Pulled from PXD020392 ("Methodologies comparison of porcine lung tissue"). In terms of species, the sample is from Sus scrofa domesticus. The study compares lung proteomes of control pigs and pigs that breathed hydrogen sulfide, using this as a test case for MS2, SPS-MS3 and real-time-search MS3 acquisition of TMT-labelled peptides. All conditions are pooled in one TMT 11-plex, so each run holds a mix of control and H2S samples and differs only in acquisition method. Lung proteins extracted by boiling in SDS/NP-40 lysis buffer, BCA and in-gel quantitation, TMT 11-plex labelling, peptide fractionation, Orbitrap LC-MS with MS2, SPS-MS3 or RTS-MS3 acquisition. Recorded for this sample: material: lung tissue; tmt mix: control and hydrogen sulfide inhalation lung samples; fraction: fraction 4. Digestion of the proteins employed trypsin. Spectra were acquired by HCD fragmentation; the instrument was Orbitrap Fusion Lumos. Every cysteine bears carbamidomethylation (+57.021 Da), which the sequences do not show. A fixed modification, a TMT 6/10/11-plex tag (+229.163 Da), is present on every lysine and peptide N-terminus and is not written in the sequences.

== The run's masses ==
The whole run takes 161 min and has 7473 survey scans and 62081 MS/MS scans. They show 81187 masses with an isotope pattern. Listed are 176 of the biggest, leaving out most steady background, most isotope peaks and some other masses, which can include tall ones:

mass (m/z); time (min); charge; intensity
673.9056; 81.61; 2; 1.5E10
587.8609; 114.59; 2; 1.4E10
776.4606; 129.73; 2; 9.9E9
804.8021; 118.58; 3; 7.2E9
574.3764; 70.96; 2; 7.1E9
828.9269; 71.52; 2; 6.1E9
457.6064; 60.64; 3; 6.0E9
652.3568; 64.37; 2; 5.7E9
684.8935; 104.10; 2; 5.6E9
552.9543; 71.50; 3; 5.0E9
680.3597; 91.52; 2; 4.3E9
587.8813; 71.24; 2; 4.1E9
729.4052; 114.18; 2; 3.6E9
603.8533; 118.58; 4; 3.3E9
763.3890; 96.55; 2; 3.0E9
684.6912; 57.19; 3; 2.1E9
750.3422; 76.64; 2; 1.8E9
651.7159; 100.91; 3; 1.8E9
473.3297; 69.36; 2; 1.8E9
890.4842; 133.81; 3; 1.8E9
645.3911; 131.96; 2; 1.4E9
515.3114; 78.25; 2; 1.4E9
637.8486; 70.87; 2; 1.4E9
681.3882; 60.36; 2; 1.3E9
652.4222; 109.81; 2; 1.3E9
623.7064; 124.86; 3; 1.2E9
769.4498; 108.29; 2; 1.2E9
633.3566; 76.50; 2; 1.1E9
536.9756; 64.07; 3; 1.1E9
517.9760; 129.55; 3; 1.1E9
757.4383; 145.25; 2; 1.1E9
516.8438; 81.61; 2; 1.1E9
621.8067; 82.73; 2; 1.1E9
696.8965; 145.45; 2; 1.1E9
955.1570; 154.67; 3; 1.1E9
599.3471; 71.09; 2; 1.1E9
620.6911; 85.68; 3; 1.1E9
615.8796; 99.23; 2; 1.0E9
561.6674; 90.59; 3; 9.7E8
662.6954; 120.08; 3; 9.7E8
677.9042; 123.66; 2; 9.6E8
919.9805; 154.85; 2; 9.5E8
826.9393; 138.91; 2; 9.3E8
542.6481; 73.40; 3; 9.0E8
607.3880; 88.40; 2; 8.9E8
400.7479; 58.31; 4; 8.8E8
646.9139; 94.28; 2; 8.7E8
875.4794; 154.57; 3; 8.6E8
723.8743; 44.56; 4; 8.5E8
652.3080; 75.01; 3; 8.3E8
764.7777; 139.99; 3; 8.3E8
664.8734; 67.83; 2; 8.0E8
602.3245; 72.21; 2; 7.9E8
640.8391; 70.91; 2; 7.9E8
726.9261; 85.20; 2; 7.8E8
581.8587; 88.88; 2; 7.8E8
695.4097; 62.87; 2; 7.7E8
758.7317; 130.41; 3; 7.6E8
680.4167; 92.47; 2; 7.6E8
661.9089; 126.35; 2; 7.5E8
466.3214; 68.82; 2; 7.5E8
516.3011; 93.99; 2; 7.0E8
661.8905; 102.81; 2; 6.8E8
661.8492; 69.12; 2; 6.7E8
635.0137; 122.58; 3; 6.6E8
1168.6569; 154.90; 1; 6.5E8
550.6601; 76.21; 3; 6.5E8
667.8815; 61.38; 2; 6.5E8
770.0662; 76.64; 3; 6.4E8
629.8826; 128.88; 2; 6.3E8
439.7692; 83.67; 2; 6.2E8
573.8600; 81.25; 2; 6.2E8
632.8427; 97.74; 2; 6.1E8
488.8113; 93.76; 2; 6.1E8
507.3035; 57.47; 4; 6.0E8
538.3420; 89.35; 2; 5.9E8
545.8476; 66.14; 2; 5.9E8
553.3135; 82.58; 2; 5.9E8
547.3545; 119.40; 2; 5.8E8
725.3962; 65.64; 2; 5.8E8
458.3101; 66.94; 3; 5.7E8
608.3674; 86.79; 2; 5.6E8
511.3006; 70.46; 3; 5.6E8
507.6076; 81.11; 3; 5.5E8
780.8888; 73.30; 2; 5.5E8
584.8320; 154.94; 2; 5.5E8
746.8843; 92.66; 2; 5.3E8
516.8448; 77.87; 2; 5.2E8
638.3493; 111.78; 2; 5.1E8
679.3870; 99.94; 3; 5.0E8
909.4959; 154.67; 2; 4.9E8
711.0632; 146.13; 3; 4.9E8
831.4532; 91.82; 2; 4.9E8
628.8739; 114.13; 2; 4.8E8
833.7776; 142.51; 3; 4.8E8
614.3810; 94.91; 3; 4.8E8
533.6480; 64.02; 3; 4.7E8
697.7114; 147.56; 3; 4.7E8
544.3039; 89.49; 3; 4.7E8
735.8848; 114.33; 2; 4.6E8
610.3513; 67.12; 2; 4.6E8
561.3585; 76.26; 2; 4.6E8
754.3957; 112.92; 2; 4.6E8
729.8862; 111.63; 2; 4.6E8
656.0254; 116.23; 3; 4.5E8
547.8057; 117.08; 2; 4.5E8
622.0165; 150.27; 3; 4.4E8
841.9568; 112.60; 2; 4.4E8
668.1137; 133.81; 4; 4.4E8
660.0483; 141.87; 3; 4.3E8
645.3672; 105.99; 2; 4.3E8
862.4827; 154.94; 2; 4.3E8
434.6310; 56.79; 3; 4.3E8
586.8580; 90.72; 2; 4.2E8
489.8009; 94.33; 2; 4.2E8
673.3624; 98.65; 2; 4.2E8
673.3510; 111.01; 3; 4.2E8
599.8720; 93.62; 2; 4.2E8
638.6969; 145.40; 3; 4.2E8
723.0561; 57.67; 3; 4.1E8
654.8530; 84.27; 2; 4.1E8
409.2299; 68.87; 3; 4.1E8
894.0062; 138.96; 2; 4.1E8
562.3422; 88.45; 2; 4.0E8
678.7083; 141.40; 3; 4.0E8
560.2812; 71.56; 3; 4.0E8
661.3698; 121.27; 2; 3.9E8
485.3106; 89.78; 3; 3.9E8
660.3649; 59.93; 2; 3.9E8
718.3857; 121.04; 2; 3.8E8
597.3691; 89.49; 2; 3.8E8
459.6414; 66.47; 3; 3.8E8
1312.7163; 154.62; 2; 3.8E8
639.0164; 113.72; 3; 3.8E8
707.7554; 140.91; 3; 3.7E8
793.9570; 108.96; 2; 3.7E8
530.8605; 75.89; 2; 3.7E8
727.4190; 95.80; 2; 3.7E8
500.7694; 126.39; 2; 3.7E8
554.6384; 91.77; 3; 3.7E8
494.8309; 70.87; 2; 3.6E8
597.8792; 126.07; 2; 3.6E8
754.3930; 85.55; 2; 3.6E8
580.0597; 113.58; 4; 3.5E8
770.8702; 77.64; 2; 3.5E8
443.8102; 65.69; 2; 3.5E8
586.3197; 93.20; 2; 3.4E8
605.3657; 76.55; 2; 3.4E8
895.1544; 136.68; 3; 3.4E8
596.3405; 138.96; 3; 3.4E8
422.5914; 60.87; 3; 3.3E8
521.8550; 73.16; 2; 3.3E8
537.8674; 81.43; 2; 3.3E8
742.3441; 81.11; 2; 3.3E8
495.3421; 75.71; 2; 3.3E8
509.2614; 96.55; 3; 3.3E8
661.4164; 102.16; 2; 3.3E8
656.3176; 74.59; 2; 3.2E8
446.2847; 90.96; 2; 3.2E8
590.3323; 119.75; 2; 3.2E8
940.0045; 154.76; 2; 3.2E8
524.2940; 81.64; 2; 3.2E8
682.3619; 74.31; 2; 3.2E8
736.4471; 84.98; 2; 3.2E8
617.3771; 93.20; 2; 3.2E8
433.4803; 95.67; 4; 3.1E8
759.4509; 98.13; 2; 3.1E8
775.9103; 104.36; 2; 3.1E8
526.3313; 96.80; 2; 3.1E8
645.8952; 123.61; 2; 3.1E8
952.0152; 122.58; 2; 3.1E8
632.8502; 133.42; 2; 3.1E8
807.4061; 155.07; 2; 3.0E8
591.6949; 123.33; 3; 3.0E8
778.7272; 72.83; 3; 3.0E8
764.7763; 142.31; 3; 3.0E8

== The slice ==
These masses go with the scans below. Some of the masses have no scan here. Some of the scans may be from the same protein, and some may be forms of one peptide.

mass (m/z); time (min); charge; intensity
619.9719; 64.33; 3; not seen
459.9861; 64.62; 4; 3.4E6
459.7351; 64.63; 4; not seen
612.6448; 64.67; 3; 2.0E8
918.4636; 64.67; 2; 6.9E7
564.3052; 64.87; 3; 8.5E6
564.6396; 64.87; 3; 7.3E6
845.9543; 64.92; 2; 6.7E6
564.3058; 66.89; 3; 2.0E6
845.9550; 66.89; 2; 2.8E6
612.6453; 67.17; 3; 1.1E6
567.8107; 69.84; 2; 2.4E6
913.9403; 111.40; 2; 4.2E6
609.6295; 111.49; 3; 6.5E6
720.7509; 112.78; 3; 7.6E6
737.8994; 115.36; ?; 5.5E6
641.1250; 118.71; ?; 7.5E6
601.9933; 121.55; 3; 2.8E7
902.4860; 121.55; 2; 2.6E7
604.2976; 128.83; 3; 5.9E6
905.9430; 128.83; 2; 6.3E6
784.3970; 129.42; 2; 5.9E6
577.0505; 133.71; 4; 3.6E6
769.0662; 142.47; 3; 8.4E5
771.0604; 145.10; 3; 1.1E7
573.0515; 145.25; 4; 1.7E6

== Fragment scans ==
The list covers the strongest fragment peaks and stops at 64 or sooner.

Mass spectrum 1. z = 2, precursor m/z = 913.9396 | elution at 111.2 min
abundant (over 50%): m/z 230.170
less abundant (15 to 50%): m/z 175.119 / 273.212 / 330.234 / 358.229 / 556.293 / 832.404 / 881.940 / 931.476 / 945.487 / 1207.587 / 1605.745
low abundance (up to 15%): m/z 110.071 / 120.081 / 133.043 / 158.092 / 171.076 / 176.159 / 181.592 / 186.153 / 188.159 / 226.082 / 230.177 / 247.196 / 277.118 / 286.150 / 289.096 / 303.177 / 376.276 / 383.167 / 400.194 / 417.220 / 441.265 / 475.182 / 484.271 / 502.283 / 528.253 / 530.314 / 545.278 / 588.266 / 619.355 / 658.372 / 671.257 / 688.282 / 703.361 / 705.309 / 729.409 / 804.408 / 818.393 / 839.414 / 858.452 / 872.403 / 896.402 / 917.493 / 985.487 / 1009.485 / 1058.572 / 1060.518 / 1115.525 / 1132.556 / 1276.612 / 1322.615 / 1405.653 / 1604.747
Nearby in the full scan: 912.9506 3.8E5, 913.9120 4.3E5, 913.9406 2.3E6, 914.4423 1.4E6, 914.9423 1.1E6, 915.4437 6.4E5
Top hit: QM[Oxidation]DFELLCQNGAR
Reliability: high, 99%
Labelled peaks: y1 at 175.119, y3 at 303.177, y4 at 417.220, y5 at 545.278, y6 at 705.309, y7 at 818.393, y8 at 931.476, y9 at 1060.518, y10 at 1207.587, y11 at 1322.615, b1 at 358.229, b5 at 896.402, b6 at 1009.485, y1-NH3 at 158.092, y3-NH3 at 286.150, y4-NH3 at 400.194, y5-NH3 at 528.253, y6-NH3 at 688.282, y12-CH4SO at 1405.653, b2-CH4SO at 441.265, b3-CH4SO at 556.293, b4-CH4SO at 703.361, b5-CH4SO at 832.404, b6-CH4SO at 945.487, b7-CH4SO at 1058.572, a1 at 330.234, parent-CH4SO 2+ at 881.940, imm F at 120.081, imm C(cam) at 133.043, intact tag at 230.170

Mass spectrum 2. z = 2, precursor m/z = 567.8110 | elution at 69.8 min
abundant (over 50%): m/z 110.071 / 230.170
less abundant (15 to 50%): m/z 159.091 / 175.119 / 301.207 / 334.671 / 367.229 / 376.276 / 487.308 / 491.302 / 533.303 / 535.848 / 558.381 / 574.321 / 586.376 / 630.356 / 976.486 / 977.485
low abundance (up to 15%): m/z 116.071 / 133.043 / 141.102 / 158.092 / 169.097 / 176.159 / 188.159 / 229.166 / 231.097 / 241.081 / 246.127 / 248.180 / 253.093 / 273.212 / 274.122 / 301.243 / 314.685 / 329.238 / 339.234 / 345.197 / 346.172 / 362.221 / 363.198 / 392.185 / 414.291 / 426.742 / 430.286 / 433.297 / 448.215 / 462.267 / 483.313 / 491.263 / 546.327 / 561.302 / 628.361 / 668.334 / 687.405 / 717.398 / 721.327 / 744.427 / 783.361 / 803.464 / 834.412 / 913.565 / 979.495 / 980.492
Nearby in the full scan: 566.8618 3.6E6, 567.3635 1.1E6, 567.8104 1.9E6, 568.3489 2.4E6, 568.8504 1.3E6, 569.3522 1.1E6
Top hit: ALCIGSER
Reliability: high, 99%
Labelled peaks: y1 at 175.119, y4 at 448.215, y5 at 561.302, y6 at 721.327, y7 at 834.412, b1 at 301.207, b2 at 414.291, b3 at 574.321, b4 at 687.405, b5 at 744.427, y1-NH3 at 158.092, a1 at 273.212, a3 at 546.327, imm C(cam) at 133.043, intact tag at 230.170

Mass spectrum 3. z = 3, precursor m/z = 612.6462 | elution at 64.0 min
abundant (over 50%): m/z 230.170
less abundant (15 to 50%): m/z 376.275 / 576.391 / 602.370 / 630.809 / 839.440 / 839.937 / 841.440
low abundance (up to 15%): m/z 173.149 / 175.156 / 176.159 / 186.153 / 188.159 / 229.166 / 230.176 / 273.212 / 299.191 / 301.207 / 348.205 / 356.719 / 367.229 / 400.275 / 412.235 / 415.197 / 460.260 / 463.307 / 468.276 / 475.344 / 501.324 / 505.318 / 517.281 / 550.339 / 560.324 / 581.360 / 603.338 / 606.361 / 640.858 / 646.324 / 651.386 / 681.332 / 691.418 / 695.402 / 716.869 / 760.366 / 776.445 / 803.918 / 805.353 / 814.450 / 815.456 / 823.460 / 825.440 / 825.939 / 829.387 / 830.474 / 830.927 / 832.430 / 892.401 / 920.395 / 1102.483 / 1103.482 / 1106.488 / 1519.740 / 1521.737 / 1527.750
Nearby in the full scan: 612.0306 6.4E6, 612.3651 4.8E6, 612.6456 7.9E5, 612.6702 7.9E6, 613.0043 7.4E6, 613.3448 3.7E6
Top hit: TEGENCVNTPEK
Reliability: fairly high, 90%
Labelled peaks: y1 at 376.275, y2 at 505.318, y3 at 602.370, b2 at 460.260, b3 at 517.281, b4 at 646.324, b5 at 760.366, b6 at 920.395, a6 at 892.401, intact tag at 230.170

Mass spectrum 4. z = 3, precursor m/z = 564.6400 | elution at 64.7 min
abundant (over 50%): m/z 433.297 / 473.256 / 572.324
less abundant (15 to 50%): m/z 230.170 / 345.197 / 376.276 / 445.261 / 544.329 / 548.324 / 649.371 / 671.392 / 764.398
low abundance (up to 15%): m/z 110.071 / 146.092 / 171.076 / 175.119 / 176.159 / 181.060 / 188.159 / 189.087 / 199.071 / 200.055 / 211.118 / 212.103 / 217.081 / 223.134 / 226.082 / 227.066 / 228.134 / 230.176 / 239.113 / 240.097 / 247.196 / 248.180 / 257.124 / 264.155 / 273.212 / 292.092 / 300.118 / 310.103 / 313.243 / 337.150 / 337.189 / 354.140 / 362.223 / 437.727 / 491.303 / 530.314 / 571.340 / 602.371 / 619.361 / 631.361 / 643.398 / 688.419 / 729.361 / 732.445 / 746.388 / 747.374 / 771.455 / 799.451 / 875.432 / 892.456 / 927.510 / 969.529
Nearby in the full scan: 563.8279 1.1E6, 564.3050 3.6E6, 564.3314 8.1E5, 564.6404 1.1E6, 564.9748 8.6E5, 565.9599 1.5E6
Top hit: DQVVQQN[Deamidated]TDGK picked at isotope +1
Reliability: fairly high, 90%
Labelled peaks: y1 at 376.276, y2 at 433.297, y3 at 548.324, y4 at 649.371, y5 at 764.398, y6 at 892.456, b1 at 345.197, b2 at 473.256, b3 at 572.324, b4 at 671.392, b5 at 799.451, b6 at 927.510, y3-H2O at 530.314, y4-H2O at 631.361, y5-H2O at 746.388, y5-NH3 at 747.374, y6-NH3 at 875.432, y6-H2O 2+ at 437.727, a2 at 445.261, a3 at 544.329, a4 at 643.398, a5 at 771.455, int. N[Deamidated]T-CO at 189.087, int. N[Deamidated]T-H2O at 199.071, int. N[Deamidated]T at 217.081, int. QV at 228.134, int. QQ at 257.124, intact tag at 230.170

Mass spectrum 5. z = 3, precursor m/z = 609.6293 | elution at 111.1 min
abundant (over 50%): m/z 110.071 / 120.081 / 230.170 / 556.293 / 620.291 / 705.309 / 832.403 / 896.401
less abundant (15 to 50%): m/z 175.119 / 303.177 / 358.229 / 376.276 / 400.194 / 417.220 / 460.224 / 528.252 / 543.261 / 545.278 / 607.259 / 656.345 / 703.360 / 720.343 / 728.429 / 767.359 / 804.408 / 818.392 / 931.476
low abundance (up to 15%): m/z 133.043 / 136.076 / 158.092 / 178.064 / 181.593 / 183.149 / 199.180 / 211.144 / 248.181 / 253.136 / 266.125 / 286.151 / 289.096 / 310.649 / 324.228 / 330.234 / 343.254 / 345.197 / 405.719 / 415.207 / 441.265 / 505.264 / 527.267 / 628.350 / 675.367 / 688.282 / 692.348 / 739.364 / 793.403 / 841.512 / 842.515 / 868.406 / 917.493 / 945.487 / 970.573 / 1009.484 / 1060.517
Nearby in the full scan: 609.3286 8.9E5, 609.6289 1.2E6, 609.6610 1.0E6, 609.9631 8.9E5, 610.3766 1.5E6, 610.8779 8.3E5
Same neutral mass as scan 1, in a different charge state and at about the same time. The peaks in common include that scan's y1, y3, y4, y5, y6, y7, y8 and y9.
Top hit: QM[Oxidation]DFELLCQNGAR
Reliability: high, 99%
Labelled peaks: y1 at 175.119, y3 at 303.177, y4 at 417.220, y5 at 545.278, y6 at 705.309, y7 at 818.392, y8 at 931.476, y9 at 1060.517, b1 at 358.229, b2 at 505.264, b3 at 620.291, b4 at 767.359, b5 at 896.401, b6 at 1009.484, y1-NH3 at 158.092, y3-NH3 at 286.151, y4-NH3 at 400.194, y5-NH3 at 528.252, y6-NH3 at 688.282, b2-CH4SO at 441.265, b3-CH4SO at 556.293, b4-CH4SO at 703.360, b5-CH4SO at 832.403, b6-CH4SO at 945.487, a1 at 330.234, a4 at 739.364, a5 at 868.406, int. CQ at 289.096, imm F at 120.081, imm C(cam) at 133.043, intact tag at 230.170
Further peaks fit a co-eluting peptide: DDM[Oxidation]IHQLPLLTER (3+), giving b2 at 460.224, b3 at 607.259, b4 at 720.343, y6 at 728.429, y7 at 841.512

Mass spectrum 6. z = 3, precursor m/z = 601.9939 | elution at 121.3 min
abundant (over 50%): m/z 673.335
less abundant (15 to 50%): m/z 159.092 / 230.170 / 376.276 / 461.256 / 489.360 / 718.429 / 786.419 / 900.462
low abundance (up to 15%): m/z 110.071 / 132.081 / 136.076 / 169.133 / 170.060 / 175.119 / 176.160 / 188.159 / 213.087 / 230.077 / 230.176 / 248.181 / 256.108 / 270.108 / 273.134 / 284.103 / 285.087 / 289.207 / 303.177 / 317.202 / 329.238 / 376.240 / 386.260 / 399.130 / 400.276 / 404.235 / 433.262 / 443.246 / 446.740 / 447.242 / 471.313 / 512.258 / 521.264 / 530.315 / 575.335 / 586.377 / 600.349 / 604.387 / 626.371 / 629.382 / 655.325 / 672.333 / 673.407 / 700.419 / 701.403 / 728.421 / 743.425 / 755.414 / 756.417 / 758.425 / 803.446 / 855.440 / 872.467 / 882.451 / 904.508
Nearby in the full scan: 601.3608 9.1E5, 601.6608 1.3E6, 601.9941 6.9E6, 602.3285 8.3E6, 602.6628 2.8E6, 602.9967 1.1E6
Top hit: SSGPDLNWNN[Deamidated]LK
Reliability: fairly high, 95%
Lower-ranked matches: SSGPDLNWN[Deamidated]NLK (very low, 5%)
Labelled peaks, taking the likeliest candidate: y1 at 376.276, y2 at 489.360, y3 at 604.387, y4 at 718.429, y5 at 904.508, b1 at 317.202, b2 at 404.235, b3 at 461.256, b5 at 673.335, b6 at 786.419, b7 at 900.462, y3-H2O at 586.377, y4-H2O at 700.419, y4-NH3 at 701.403, b3-H2O at 443.246, b5-H2O at 655.325, b7-H2O at 882.451, a1 at 289.207, a2 at 376.240, a3 at 433.262, a6 at 758.425, a7 at 872.467, int. PD at 213.087, int. NN[Deamidated] at 230.077, int. GPD at 270.108, imm W at 159.092, intact tag at 230.170

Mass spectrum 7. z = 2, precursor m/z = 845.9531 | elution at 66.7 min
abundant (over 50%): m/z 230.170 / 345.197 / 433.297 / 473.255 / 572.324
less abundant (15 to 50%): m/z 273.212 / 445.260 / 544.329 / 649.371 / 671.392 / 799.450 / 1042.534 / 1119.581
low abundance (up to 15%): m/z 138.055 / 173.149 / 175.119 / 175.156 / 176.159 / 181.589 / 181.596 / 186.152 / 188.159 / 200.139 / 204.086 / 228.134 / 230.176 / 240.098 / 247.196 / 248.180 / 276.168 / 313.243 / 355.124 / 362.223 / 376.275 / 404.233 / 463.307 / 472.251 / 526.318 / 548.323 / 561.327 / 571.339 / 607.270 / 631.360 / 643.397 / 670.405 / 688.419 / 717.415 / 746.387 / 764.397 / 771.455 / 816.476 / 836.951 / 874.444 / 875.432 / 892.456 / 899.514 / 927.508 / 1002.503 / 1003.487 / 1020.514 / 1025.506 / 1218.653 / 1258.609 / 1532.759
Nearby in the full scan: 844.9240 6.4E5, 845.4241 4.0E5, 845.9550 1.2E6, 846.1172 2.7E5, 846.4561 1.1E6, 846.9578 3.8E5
Top hit: DQVVQQN[Deamidated]TDGK
Reliability: high, 99%
Labelled peaks: y1 at 376.275, y2 at 433.297, y3 at 548.323, y4 at 649.371, y5 at 764.397, y6 at 892.456, y7 at 1020.514, y8 at 1119.581, y9 at 1218.653, b1 at 345.197, b2 at 473.255, b3 at 572.324, b4 at 671.392, b5 at 799.450, b6 at 927.508, b7 at 1042.534, b9 at 1258.609, y4-H2O at 631.360, y5-H2O at 746.387, y6-H2O at 874.444, y6-NH3 at 875.432, y7-H2O at 1002.503, y7-NH3 at 1003.487, b7-NH3 at 1025.506, a2 at 445.260, a3 at 544.329, a4 at 643.397, a5 at 771.455, a6 at 899.514, parent-H2O 2+ at 836.951, int. QV-CO at 200.139, int. QV at 228.134, intact tag at 230.170

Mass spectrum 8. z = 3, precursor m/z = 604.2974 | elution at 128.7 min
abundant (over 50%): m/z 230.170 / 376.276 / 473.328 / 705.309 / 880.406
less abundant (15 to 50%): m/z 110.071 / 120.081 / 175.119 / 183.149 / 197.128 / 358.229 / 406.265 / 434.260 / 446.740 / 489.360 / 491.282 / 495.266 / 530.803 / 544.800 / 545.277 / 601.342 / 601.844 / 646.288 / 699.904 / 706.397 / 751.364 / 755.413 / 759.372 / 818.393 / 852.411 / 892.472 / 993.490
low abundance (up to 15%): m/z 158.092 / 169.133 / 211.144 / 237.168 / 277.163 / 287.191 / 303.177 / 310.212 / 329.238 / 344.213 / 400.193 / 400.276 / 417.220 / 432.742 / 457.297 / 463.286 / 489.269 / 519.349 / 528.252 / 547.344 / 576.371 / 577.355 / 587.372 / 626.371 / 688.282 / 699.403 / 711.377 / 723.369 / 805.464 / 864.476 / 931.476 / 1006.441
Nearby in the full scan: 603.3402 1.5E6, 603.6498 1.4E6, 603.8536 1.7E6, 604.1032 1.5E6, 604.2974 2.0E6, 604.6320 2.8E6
Compared with scan 1, this peptide measures about 15.99 Da lighter. Recurring here: scan 1's b1, y1, y3, y4, y5, y6, y7 and y8. Moved by the same mass: that scan's b5 to 880.406, b6 to 993.490.
Top hit: QMDFELLCQNGAR
Reliability: high, 99%
Labelled peaks: y1 at 175.119, y3 at 303.177, y4 at 417.220, y5 at 545.277, y6 at 705.309, y7 at 818.393, y8 at 931.476, b1 at 358.229, b2 at 489.269, b4 at 751.364, b5 at 880.406, b6 at 993.490, y1-NH3 at 158.092, y4-NH3 at 400.193, y5-NH3 at 528.252, y6-NH3 at 688.282, a4 at 723.369, a5 at 852.411, imm F at 120.081, intact tag at 230.170
Further peaks fit a co-eluting peptide: VAPEEHPVLLTEAPLNPK (4+), giving y1 at 376.276, b2 at 400.276, y2 at 473.328, y3 at 587.372, b4 at 626.371, b5 at 755.413, b6 at 892.472

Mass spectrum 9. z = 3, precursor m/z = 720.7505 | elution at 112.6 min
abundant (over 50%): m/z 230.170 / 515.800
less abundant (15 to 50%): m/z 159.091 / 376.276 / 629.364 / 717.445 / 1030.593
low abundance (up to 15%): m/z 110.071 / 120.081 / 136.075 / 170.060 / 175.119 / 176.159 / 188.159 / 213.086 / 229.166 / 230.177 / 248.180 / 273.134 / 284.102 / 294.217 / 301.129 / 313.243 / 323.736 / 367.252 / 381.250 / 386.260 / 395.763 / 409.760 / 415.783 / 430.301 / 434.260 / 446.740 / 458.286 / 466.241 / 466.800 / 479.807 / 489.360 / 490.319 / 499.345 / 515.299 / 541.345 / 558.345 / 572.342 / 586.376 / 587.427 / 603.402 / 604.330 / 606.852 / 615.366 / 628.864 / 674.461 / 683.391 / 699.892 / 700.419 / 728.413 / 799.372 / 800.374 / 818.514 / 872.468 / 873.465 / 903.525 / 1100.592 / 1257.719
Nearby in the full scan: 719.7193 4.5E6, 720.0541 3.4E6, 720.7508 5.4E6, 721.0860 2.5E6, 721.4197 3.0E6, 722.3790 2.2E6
Top hit: KSSGPDLNWNNLK
Reliability: high, 99%
Labelled peaks: y1 at 376.276, y2 at 489.360, y3 at 603.402, y4 at 717.445, y5 at 903.525, b1 at 587.427, b1 2+ at 294.217, b2 at 674.461, b3 2+ at 381.250, b4 at 818.514, b4 2+ at 409.760, b5 2+ at 458.286, b6 at 1030.593, b6 2+ at 515.800, b7 2+ at 572.342, b8 at 1257.719, b8 2+ at 629.364, y3-NH3 at 586.376, y4-NH3 at 700.419, int. PD at 213.086, int. NW-CO at 273.134, int. NW at 301.129, imm W at 159.091, intact tag at 230.170

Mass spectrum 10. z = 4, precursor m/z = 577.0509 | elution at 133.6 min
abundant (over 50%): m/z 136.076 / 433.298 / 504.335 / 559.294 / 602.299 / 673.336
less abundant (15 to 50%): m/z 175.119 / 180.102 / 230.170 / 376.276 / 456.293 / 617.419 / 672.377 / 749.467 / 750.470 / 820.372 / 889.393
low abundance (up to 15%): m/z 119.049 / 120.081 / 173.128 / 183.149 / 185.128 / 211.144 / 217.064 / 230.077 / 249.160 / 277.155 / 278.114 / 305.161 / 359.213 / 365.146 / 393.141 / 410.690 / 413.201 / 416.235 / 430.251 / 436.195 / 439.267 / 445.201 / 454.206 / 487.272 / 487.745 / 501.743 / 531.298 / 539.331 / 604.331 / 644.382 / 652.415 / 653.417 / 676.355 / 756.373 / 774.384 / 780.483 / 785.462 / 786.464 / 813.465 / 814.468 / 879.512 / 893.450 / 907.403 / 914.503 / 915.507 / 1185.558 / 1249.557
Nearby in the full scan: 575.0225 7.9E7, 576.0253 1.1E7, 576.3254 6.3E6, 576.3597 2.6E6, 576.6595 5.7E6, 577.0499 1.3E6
Top hit: GEADAM[Oxidation]SLDGGYIYIAGK
Reliability: low, 60%
Lower-ranked matches: GEADAM[Oxidation]SLDGGYLYIAGK (low, 40%)
Labelled peaks, taking the likeliest candidate: y1 at 376.276, y2 at 433.298, y3 at 504.335, y4 at 617.419, y5 at 780.483, b2 at 416.235, b3 at 487.272, b4 at 602.299, b5 at 673.336, b6 at 820.372, b7 at 907.403, b11 at 1249.557, b6-CH4SO at 756.373, b7-H2O at 889.393, b11-CH4SO at 1185.558, int. IA at 185.128, int. DGG at 230.077, int. YI-CO at 249.160, int. YI at 277.155, int. GGY at 278.114, int. DGGY at 393.141, imm Y at 136.076, intact tag at 230.170
Further peaks fit a co-eluting peptide: EAELLEPLM[Oxidation]PAIR (3+), giving y1 at 175.119, b2 at 430.251, y4 at 456.293, b3 at 559.294, b4 at 672.377, b5 at 785.462, y7 at 813.465, b6 at 914.503

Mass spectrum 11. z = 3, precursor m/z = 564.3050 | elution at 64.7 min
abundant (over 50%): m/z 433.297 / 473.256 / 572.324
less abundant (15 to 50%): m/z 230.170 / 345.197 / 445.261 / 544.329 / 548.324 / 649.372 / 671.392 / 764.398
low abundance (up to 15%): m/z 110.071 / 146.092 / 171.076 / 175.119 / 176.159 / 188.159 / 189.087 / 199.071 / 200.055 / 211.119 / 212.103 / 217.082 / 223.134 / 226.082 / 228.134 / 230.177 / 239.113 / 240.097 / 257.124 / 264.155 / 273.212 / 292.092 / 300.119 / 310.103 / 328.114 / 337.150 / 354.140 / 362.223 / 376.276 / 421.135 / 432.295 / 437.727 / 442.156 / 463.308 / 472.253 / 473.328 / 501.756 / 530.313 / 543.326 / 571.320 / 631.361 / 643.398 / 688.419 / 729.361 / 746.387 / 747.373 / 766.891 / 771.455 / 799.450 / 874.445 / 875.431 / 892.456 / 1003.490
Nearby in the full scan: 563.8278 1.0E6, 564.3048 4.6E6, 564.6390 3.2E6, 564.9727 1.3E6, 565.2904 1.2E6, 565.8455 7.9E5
Same neutral mass as scan 7, in a different charge state, but 2 min earlier. Recurring here: scan 7's b4, b5, y1, y2, y3, y4, y5 and y6.
Top hit: DQVVQQN[Deamidated]TDGK
Reliability: high, 99%
Labelled peaks: y1 at 376.276, y2 at 433.297, y3 at 548.324, y4 at 649.372, y5 at 764.398, y6 at 892.456, b1 at 345.197, b2 at 473.256, b3 at 572.324, b4 at 671.392, b5 at 799.450, y3-H2O at 530.313, y4-H2O at 631.361, y5-H2O at 746.387, y5-NH3 at 747.373, y6-H2O at 874.445, y6-NH3 at 875.431, y6-H2O 2+ at 437.727, y7-NH3 at 1003.490, y7-H2O 2+ at 501.756, a2 at 445.261, a3 at 544.329, a4 at 643.398, a5 at 771.455, int. N[Deamidated]T-CO at 189.087, int. N[Deamidated]T-H2O at 199.071, int. N[Deamidated]T at 217.082, int. QV at 228.134, int. QQ at 257.124, intact tag at 230.170

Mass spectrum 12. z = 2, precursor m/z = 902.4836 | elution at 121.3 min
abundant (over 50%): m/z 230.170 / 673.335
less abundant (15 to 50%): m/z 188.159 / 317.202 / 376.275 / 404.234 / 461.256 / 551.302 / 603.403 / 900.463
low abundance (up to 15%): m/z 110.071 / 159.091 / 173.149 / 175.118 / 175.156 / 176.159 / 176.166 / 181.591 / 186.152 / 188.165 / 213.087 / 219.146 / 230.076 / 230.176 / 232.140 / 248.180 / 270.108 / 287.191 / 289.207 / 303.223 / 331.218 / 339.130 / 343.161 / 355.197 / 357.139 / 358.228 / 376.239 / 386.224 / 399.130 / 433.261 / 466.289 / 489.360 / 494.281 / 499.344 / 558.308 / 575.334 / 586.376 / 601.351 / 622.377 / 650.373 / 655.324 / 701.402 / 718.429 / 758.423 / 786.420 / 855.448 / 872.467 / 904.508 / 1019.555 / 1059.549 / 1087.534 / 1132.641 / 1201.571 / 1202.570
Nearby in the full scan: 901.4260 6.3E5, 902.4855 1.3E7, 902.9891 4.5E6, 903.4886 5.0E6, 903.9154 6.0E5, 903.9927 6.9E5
Same neutral mass as scan 6, in a different charge state and at about the same time. A modification may sit on another residue here, which would move the fragments between the two sites. Shared peaks include that scan's b3, b5, b6, b7, y1, y2, y4 and y5.
Top hit: SSGPDLNWN[Deamidated]NLK
Reliability: high, 99%
Labelled peaks: y1 at 376.275, y2 at 489.360, y3 at 603.403, y4 at 718.429, y5 at 904.508, b1 at 317.202, b2 at 404.234, b3 at 461.256, b4 at 558.308, b5 at 673.335, b6 at 786.420, b7 at 900.463, b9 at 1201.571, y3-NH3 at 586.376, y4-NH3 at 701.402, b2-H2O at 386.224, b5-H2O at 655.324, a1 at 289.207, a2 at 376.239, a3 at 433.261, a6 at 758.423, a7 at 872.467, int. PD at 213.087, int. N[Deamidated]N at 230.076, int. GPD at 270.108, int. DLN at 343.161, int. SGPD at 357.139, imm W at 159.091, intact tag at 230.170

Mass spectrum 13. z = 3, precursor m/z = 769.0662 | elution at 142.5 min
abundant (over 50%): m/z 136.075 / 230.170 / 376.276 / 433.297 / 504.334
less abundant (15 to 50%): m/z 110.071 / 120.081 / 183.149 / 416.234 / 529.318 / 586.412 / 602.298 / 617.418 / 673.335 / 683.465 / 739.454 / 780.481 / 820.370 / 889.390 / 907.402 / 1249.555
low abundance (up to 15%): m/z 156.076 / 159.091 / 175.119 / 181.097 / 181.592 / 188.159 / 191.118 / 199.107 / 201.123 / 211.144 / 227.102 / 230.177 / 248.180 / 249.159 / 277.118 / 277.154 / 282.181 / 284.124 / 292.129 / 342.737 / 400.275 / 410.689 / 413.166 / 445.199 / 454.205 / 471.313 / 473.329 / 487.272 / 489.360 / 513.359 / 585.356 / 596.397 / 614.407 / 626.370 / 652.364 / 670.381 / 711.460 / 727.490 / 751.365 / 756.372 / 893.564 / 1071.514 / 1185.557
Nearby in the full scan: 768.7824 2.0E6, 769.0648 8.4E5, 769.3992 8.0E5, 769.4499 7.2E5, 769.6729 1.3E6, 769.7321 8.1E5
Top hit: GEADAM[Oxidation]SLDGGYIYIAGK
Reliability: low, 60%
Lower-ranked matches: GEADAM[Oxidation]SLDGGYLYIAGK (low, 40%)
Labelled peaks, taking the likeliest candidate: y1 at 376.276, y2 at 433.297, y3 at 504.334, y4 at 617.418, y5 at 780.481, y6 at 893.564, b2 at 416.234, b3 at 487.272, b4 at 602.298, b5 at 673.335, b6 at 820.370, b7 at 907.402, b11 at 1249.555, b6-CH4SO at 756.372, b7-H2O at 889.390, b9-CH4SO at 1071.514, b11-CH4SO at 1185.557, int. SL at 201.123, int. YI-CO at 249.159, int. YI at 277.154, imm Y at 136.075, intact tag at 230.170
Further peaks fit a co-eluting peptide: ADIPLPEGETSPLAPPLK (3+), giving y2 at 489.360, b3 at 529.318, y3 at 586.412, b4 at 626.370, y4 at 683.465, b5 at 739.454

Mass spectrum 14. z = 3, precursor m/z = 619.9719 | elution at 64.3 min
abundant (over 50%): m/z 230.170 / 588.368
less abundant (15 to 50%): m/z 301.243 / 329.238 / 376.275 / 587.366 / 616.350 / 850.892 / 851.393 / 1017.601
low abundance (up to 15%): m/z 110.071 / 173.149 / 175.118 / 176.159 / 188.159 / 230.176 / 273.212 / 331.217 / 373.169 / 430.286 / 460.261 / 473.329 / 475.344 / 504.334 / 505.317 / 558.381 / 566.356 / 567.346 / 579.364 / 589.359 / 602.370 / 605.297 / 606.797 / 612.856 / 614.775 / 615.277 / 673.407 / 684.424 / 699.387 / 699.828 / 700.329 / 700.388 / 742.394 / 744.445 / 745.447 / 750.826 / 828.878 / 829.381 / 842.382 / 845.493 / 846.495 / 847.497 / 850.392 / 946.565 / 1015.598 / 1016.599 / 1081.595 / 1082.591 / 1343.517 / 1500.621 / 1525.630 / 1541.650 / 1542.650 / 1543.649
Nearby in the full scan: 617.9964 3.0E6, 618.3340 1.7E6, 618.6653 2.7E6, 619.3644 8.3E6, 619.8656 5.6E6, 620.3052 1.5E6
Top hit: unassigned

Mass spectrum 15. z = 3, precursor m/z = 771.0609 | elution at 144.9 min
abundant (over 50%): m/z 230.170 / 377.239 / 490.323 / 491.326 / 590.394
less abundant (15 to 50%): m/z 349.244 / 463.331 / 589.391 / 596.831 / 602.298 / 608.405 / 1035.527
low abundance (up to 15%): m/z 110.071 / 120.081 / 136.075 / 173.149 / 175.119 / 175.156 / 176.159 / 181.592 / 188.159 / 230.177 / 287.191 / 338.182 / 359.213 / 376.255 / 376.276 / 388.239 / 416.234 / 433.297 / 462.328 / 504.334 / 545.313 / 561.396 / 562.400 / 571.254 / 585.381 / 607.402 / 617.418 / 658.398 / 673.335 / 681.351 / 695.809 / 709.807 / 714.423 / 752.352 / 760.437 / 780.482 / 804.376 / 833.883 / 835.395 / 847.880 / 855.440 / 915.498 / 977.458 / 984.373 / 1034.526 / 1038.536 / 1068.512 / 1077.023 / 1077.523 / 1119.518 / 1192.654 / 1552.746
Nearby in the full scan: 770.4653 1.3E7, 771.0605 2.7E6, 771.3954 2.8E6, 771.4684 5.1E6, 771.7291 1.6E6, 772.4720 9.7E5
Top hit: not identified

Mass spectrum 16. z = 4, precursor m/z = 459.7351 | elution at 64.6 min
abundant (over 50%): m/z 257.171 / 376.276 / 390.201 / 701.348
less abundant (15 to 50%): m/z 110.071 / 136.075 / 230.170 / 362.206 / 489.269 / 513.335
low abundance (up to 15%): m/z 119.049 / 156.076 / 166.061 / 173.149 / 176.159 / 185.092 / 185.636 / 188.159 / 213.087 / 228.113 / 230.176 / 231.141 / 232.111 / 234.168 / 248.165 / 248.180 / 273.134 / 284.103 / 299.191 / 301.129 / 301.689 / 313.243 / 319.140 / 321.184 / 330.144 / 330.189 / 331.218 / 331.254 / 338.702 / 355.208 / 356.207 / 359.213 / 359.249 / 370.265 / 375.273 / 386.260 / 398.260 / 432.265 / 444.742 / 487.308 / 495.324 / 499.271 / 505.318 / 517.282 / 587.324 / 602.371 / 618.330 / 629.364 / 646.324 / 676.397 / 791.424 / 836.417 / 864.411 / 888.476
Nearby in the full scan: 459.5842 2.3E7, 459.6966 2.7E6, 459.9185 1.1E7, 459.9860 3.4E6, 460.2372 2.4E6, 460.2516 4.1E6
The same neutral mass as scan 3, in a different charge state. Recurring here: that scan's b3, b4, y1, y2 and y3.
Top hit: TEGENCVNTPEK
Reliability: high, 99%
Labelled peaks: y1 at 376.276, y2 at 505.318, y3 at 602.371, y3 2+ at 301.689, b1 at 331.218, b3 at 517.282, b4 at 646.324, y1-NH3 at 359.249, y2-H2O at 487.308, b3-H2O at 499.271, a2 at 432.265, a4 at 618.330, intact tag at 230.170

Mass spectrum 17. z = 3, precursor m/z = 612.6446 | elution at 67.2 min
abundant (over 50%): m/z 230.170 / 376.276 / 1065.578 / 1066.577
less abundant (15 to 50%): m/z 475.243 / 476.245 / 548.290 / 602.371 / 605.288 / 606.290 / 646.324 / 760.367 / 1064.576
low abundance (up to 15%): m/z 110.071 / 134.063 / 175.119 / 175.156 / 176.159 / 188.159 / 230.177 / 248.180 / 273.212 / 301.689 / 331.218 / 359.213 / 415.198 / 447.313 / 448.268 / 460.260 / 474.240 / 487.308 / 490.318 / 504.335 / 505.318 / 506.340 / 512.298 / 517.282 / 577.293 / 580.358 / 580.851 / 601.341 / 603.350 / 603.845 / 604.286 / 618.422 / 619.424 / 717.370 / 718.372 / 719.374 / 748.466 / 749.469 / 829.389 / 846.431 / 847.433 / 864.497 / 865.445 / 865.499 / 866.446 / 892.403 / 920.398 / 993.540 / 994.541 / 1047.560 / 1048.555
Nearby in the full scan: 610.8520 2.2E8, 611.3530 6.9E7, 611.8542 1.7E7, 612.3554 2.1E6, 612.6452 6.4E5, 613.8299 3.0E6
Same neutral mass as scan 16, at another charge, but 3 min later. Recurring here: scan 16's b1, b3, b4, y1, y2, y3 and y3 2+.
Top hit: TEGENCVNTPEK
Reliability: high, 99%
Labelled peaks: y1 at 376.276, y2 at 505.318, y3 at 602.371, y3 2+ at 301.689, b1 at 331.218, b2 at 460.260, b3 at 517.282, b4 at 646.324, b5 at 760.367, b6 at 920.398, y2-H2O at 487.308, a6 at 892.403, intact tag at 230.170

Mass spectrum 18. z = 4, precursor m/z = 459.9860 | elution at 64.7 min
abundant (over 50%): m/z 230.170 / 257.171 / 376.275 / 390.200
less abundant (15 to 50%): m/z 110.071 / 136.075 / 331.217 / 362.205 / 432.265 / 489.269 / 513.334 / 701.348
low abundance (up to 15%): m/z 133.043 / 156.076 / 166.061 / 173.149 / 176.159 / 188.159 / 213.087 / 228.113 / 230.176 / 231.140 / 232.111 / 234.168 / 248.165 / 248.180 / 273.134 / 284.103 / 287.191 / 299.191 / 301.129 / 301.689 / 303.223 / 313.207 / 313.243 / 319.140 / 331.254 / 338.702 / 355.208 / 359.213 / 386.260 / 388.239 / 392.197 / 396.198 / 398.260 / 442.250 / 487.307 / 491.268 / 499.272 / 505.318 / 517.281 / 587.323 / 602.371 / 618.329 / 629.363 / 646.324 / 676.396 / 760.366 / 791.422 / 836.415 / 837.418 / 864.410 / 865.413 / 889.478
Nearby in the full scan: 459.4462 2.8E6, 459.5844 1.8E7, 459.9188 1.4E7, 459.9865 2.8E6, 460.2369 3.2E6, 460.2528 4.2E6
Top hit: TEGENCVNTPEK picked at isotope +1
Reliability: high, 99%
Labelled peaks: y1 at 376.275, y2 at 505.318, y3 at 602.371, y3 2+ at 301.689, b1 at 331.217, b3 at 517.281, b4 at 646.324, b5 at 760.366, y2-H2O at 487.307, b2-H2O at 442.250, b3-H2O at 499.272, a1 at 303.223, a2 at 432.265, a4 at 618.329, imm C(cam) at 133.043, intact tag at 230.170

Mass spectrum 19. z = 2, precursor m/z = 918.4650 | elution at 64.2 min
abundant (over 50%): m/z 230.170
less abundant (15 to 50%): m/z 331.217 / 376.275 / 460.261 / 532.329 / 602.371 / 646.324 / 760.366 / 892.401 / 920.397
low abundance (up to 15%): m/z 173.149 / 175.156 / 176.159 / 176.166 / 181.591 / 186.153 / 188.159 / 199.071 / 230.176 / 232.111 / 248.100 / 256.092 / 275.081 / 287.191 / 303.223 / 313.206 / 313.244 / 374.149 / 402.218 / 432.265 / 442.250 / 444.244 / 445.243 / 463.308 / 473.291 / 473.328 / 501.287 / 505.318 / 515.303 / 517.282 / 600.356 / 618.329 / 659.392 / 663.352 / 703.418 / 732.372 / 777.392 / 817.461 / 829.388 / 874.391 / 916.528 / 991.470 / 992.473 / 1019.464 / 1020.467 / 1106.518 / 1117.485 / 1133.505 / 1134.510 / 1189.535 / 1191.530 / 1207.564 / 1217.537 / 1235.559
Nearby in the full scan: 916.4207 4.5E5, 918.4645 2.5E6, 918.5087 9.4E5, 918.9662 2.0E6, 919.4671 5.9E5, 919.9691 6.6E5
The same neutral mass as scan 3, at another charge and at about the same time. Shared peaks include scan 3's b2, b3, b4, b5, b6, y1, y2 and y3.
Top hit: TEGENCVNTPEK
Reliability: high, 99%
Labelled peaks: y1 at 376.275, y2 at 505.318, y3 at 602.371, y4 at 703.418, y5 at 817.461, y6 at 916.528, b1 at 331.217, b2 at 460.261, b3 at 517.282, b4 at 646.324, b5 at 760.366, b6 at 920.397, b7 at 1019.464, b8 at 1133.505, b2-H2O at 442.250, b9-NH3 at 1217.537, a1 at 303.223, a2 at 432.265, a4 at 618.329, a5 at 732.372, a6 at 892.401, a7 at 991.470, int. NC at 275.081, int. NCV at 374.149, intact tag at 230.170, a7 13C at 992.473, b7 13C at 1020.467

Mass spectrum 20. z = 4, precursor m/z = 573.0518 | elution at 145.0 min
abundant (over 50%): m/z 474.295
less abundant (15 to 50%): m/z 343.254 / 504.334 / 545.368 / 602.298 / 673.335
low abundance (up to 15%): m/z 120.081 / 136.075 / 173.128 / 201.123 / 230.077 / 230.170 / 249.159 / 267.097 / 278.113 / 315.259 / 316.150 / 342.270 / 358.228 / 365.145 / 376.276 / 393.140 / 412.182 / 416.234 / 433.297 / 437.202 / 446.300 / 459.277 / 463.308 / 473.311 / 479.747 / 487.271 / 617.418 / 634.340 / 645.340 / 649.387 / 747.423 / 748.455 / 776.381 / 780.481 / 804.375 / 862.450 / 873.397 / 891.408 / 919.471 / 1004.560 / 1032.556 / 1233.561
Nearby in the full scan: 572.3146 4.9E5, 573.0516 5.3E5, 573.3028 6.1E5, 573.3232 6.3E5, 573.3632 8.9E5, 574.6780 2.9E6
Top hit: GEADAMSLDGGYIYIAGK
Reliability: low, 60%
Lower-ranked matches: GEADAMSLDGGYLYIAGK (low, 40%)
Labelled peaks, taking the likeliest candidate: y1 at 376.276, y2 at 433.297, y3 at 504.334, y4 at 617.418, y5 at 780.481, b2 at 416.234, b3 at 487.271, b4 at 602.298, b5 at 673.335, b6 at 804.375, b7 at 891.408, b11 at 1233.561, b7-H2O at 873.397, a3 at 459.277, a5 at 645.340, a6 at 776.381, int. DGG at 230.077, int. GGY at 278.113, int. SLD at 316.150, int. DGGY at 393.140, imm Y at 136.075, intact tag at 230.170

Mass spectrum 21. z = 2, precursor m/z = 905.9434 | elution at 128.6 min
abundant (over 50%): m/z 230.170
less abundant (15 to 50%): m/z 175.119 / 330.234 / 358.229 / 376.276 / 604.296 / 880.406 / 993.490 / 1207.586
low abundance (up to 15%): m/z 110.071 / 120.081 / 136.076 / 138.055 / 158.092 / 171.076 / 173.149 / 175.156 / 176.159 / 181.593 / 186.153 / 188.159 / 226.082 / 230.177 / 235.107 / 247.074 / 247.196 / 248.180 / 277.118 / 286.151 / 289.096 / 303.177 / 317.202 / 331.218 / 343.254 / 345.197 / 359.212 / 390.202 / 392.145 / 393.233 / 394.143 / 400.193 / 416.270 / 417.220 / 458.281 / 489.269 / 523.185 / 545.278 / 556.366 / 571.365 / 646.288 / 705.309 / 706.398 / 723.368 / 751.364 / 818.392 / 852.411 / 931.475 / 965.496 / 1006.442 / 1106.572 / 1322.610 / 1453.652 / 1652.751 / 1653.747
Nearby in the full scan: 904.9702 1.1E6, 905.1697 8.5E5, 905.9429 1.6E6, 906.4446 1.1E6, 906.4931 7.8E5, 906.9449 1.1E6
Same neutral mass as scan 8, in a different charge state and at about the same time. The peaks in common include that scan's b6, y1, y3, y4, y5, y6, y7 and y8.
Top hit: QMDFELLCQNGAR
Reliability: high, 99%
Labelled peaks: y1 at 175.119, y3 at 303.177, y4 at 417.220, y5 at 545.278, y6 at 705.309, y7 at 818.392, y8 at 931.475, y10 at 1207.586, y11 at 1322.610, y12 at 1453.652, b1 at 358.229, b2 at 489.269, b3 at 604.296, b4 at 751.364, b5 at 880.406, b6 at 993.490, b7 at 1106.572, y1-NH3 at 158.092, y3-NH3 at 286.151, y4-NH3 at 400.193, a1 at 330.234, a4 at 723.368, a5 at 852.411, a6 at 965.496, int. MD at 247.074, int. FE at 277.118, int. CQ at 289.096, int. FEL at 390.202, int. DFE at 392.145, int. MDF at 394.143, int. MDFE at 523.185, imm F at 120.081, intact tag at 230.170

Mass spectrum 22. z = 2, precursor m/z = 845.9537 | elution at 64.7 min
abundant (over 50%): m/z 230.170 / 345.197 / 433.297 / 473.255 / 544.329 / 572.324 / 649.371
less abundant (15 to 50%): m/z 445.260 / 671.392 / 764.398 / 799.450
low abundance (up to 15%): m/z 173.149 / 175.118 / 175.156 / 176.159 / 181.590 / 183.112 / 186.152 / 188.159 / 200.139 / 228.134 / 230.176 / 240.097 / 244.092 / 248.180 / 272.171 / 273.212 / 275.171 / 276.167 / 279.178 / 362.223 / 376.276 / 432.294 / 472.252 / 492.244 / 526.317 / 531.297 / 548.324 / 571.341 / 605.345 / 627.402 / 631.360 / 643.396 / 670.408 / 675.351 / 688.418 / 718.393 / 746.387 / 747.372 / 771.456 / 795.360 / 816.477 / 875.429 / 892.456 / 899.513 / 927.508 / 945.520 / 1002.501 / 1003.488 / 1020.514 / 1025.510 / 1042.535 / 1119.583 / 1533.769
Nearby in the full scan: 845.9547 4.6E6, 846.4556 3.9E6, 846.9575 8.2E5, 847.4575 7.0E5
The same neutral mass as scan 11, in a different charge state and at about the same time. Recurring here: scan 11's b4, b5, y1, y2, y3, y4, y5 and y6.
Top hit: DQVVQQN[Deamidated]TDGK
Reliability: high, 99%
Labelled peaks: y1 at 376.276, y2 at 433.297, y3 at 548.324, y4 at 649.371, y5 at 764.398, y6 at 892.456, y7 at 1020.514, y8 at 1119.583, b1 at 345.197, b2 at 473.255, b3 at 572.324, b4 at 671.392, b5 at 799.450, b6 at 927.508, b7 at 1042.535, y3-NH3 at 531.297, y4-H2O at 631.360, y5-H2O at 746.387, y5-NH3 at 747.372, y6-NH3 at 875.429, y7-H2O at 1002.501, y7-NH3 at 1003.488, b7-NH3 at 1025.510, a2 at 445.260, a3 at 544.329, a4 at 643.396, a5 at 771.456, a6 at 899.513, int. QV-CO at 200.139, int. QV at 228.134, int. QN[Deamidated] at 244.092, intact tag at 230.170

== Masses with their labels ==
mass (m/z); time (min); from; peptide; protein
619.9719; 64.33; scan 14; unknown; -
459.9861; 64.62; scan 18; TEGENCVNTPEK picked at isotope +1; TF
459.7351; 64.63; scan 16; TEGENCVNTPEK; TF
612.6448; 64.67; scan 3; TEGENCVNTPEK; TF
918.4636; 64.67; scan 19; TEGENCVNTPEK; TF
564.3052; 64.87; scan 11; DQVVQQN[Deamidated]TDGK; TF
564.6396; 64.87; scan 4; DQVVQQN[Deamidated]TDGK picked at isotope +1; TF
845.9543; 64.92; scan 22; DQVVQQN[Deamidated]TDGK; TF
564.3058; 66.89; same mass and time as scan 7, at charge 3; DQVVQQN[Deamidated]TDGK; TF
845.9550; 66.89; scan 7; DQVVQQN[Deamidated]TDGK; TF
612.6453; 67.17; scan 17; TEGENCVNTPEK; TF
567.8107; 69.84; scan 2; ALCIGSER; TF
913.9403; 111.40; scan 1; QM[Oxidation]DFELLCQNGAR; TF
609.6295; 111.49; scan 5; QM[Oxidation]DFELLCQNGAR; TF
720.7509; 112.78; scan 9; KSSGPDLNWNNLK; TF
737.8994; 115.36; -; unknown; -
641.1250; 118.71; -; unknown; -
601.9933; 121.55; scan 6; SSGPDLNWNN[Deamidated]LK (site uncertain); TF
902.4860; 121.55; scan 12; SSGPDLNWN[Deamidated]NLK; TF
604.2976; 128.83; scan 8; QMDFELLCQNGAR; TF
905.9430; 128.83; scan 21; QMDFELLCQNGAR; TF
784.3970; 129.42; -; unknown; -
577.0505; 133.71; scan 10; GEADAM[Oxidation]SLDGGYIYIAGK (I or L uncertain); TF
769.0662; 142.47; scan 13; GEADAM[Oxidation]SLDGGYIYIAGK (I or L uncertain); TF
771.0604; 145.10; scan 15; unknown; -
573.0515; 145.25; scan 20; GEADAMSLDGGYIYIAGK (I or L uncertain); TF

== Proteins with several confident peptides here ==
- Scans 1, 2, 3, 4, 5, 6, 7, 8, 9, 10, 11, 12, 13, 16, 17, 18, 19, 20, 21 and 22: 7 peptides of Serotransferrin (TF, P09571). These scans cover residues 388-405, 418-429, 439-451, 502-509, 544-554 and 565-577 of its 696 residues.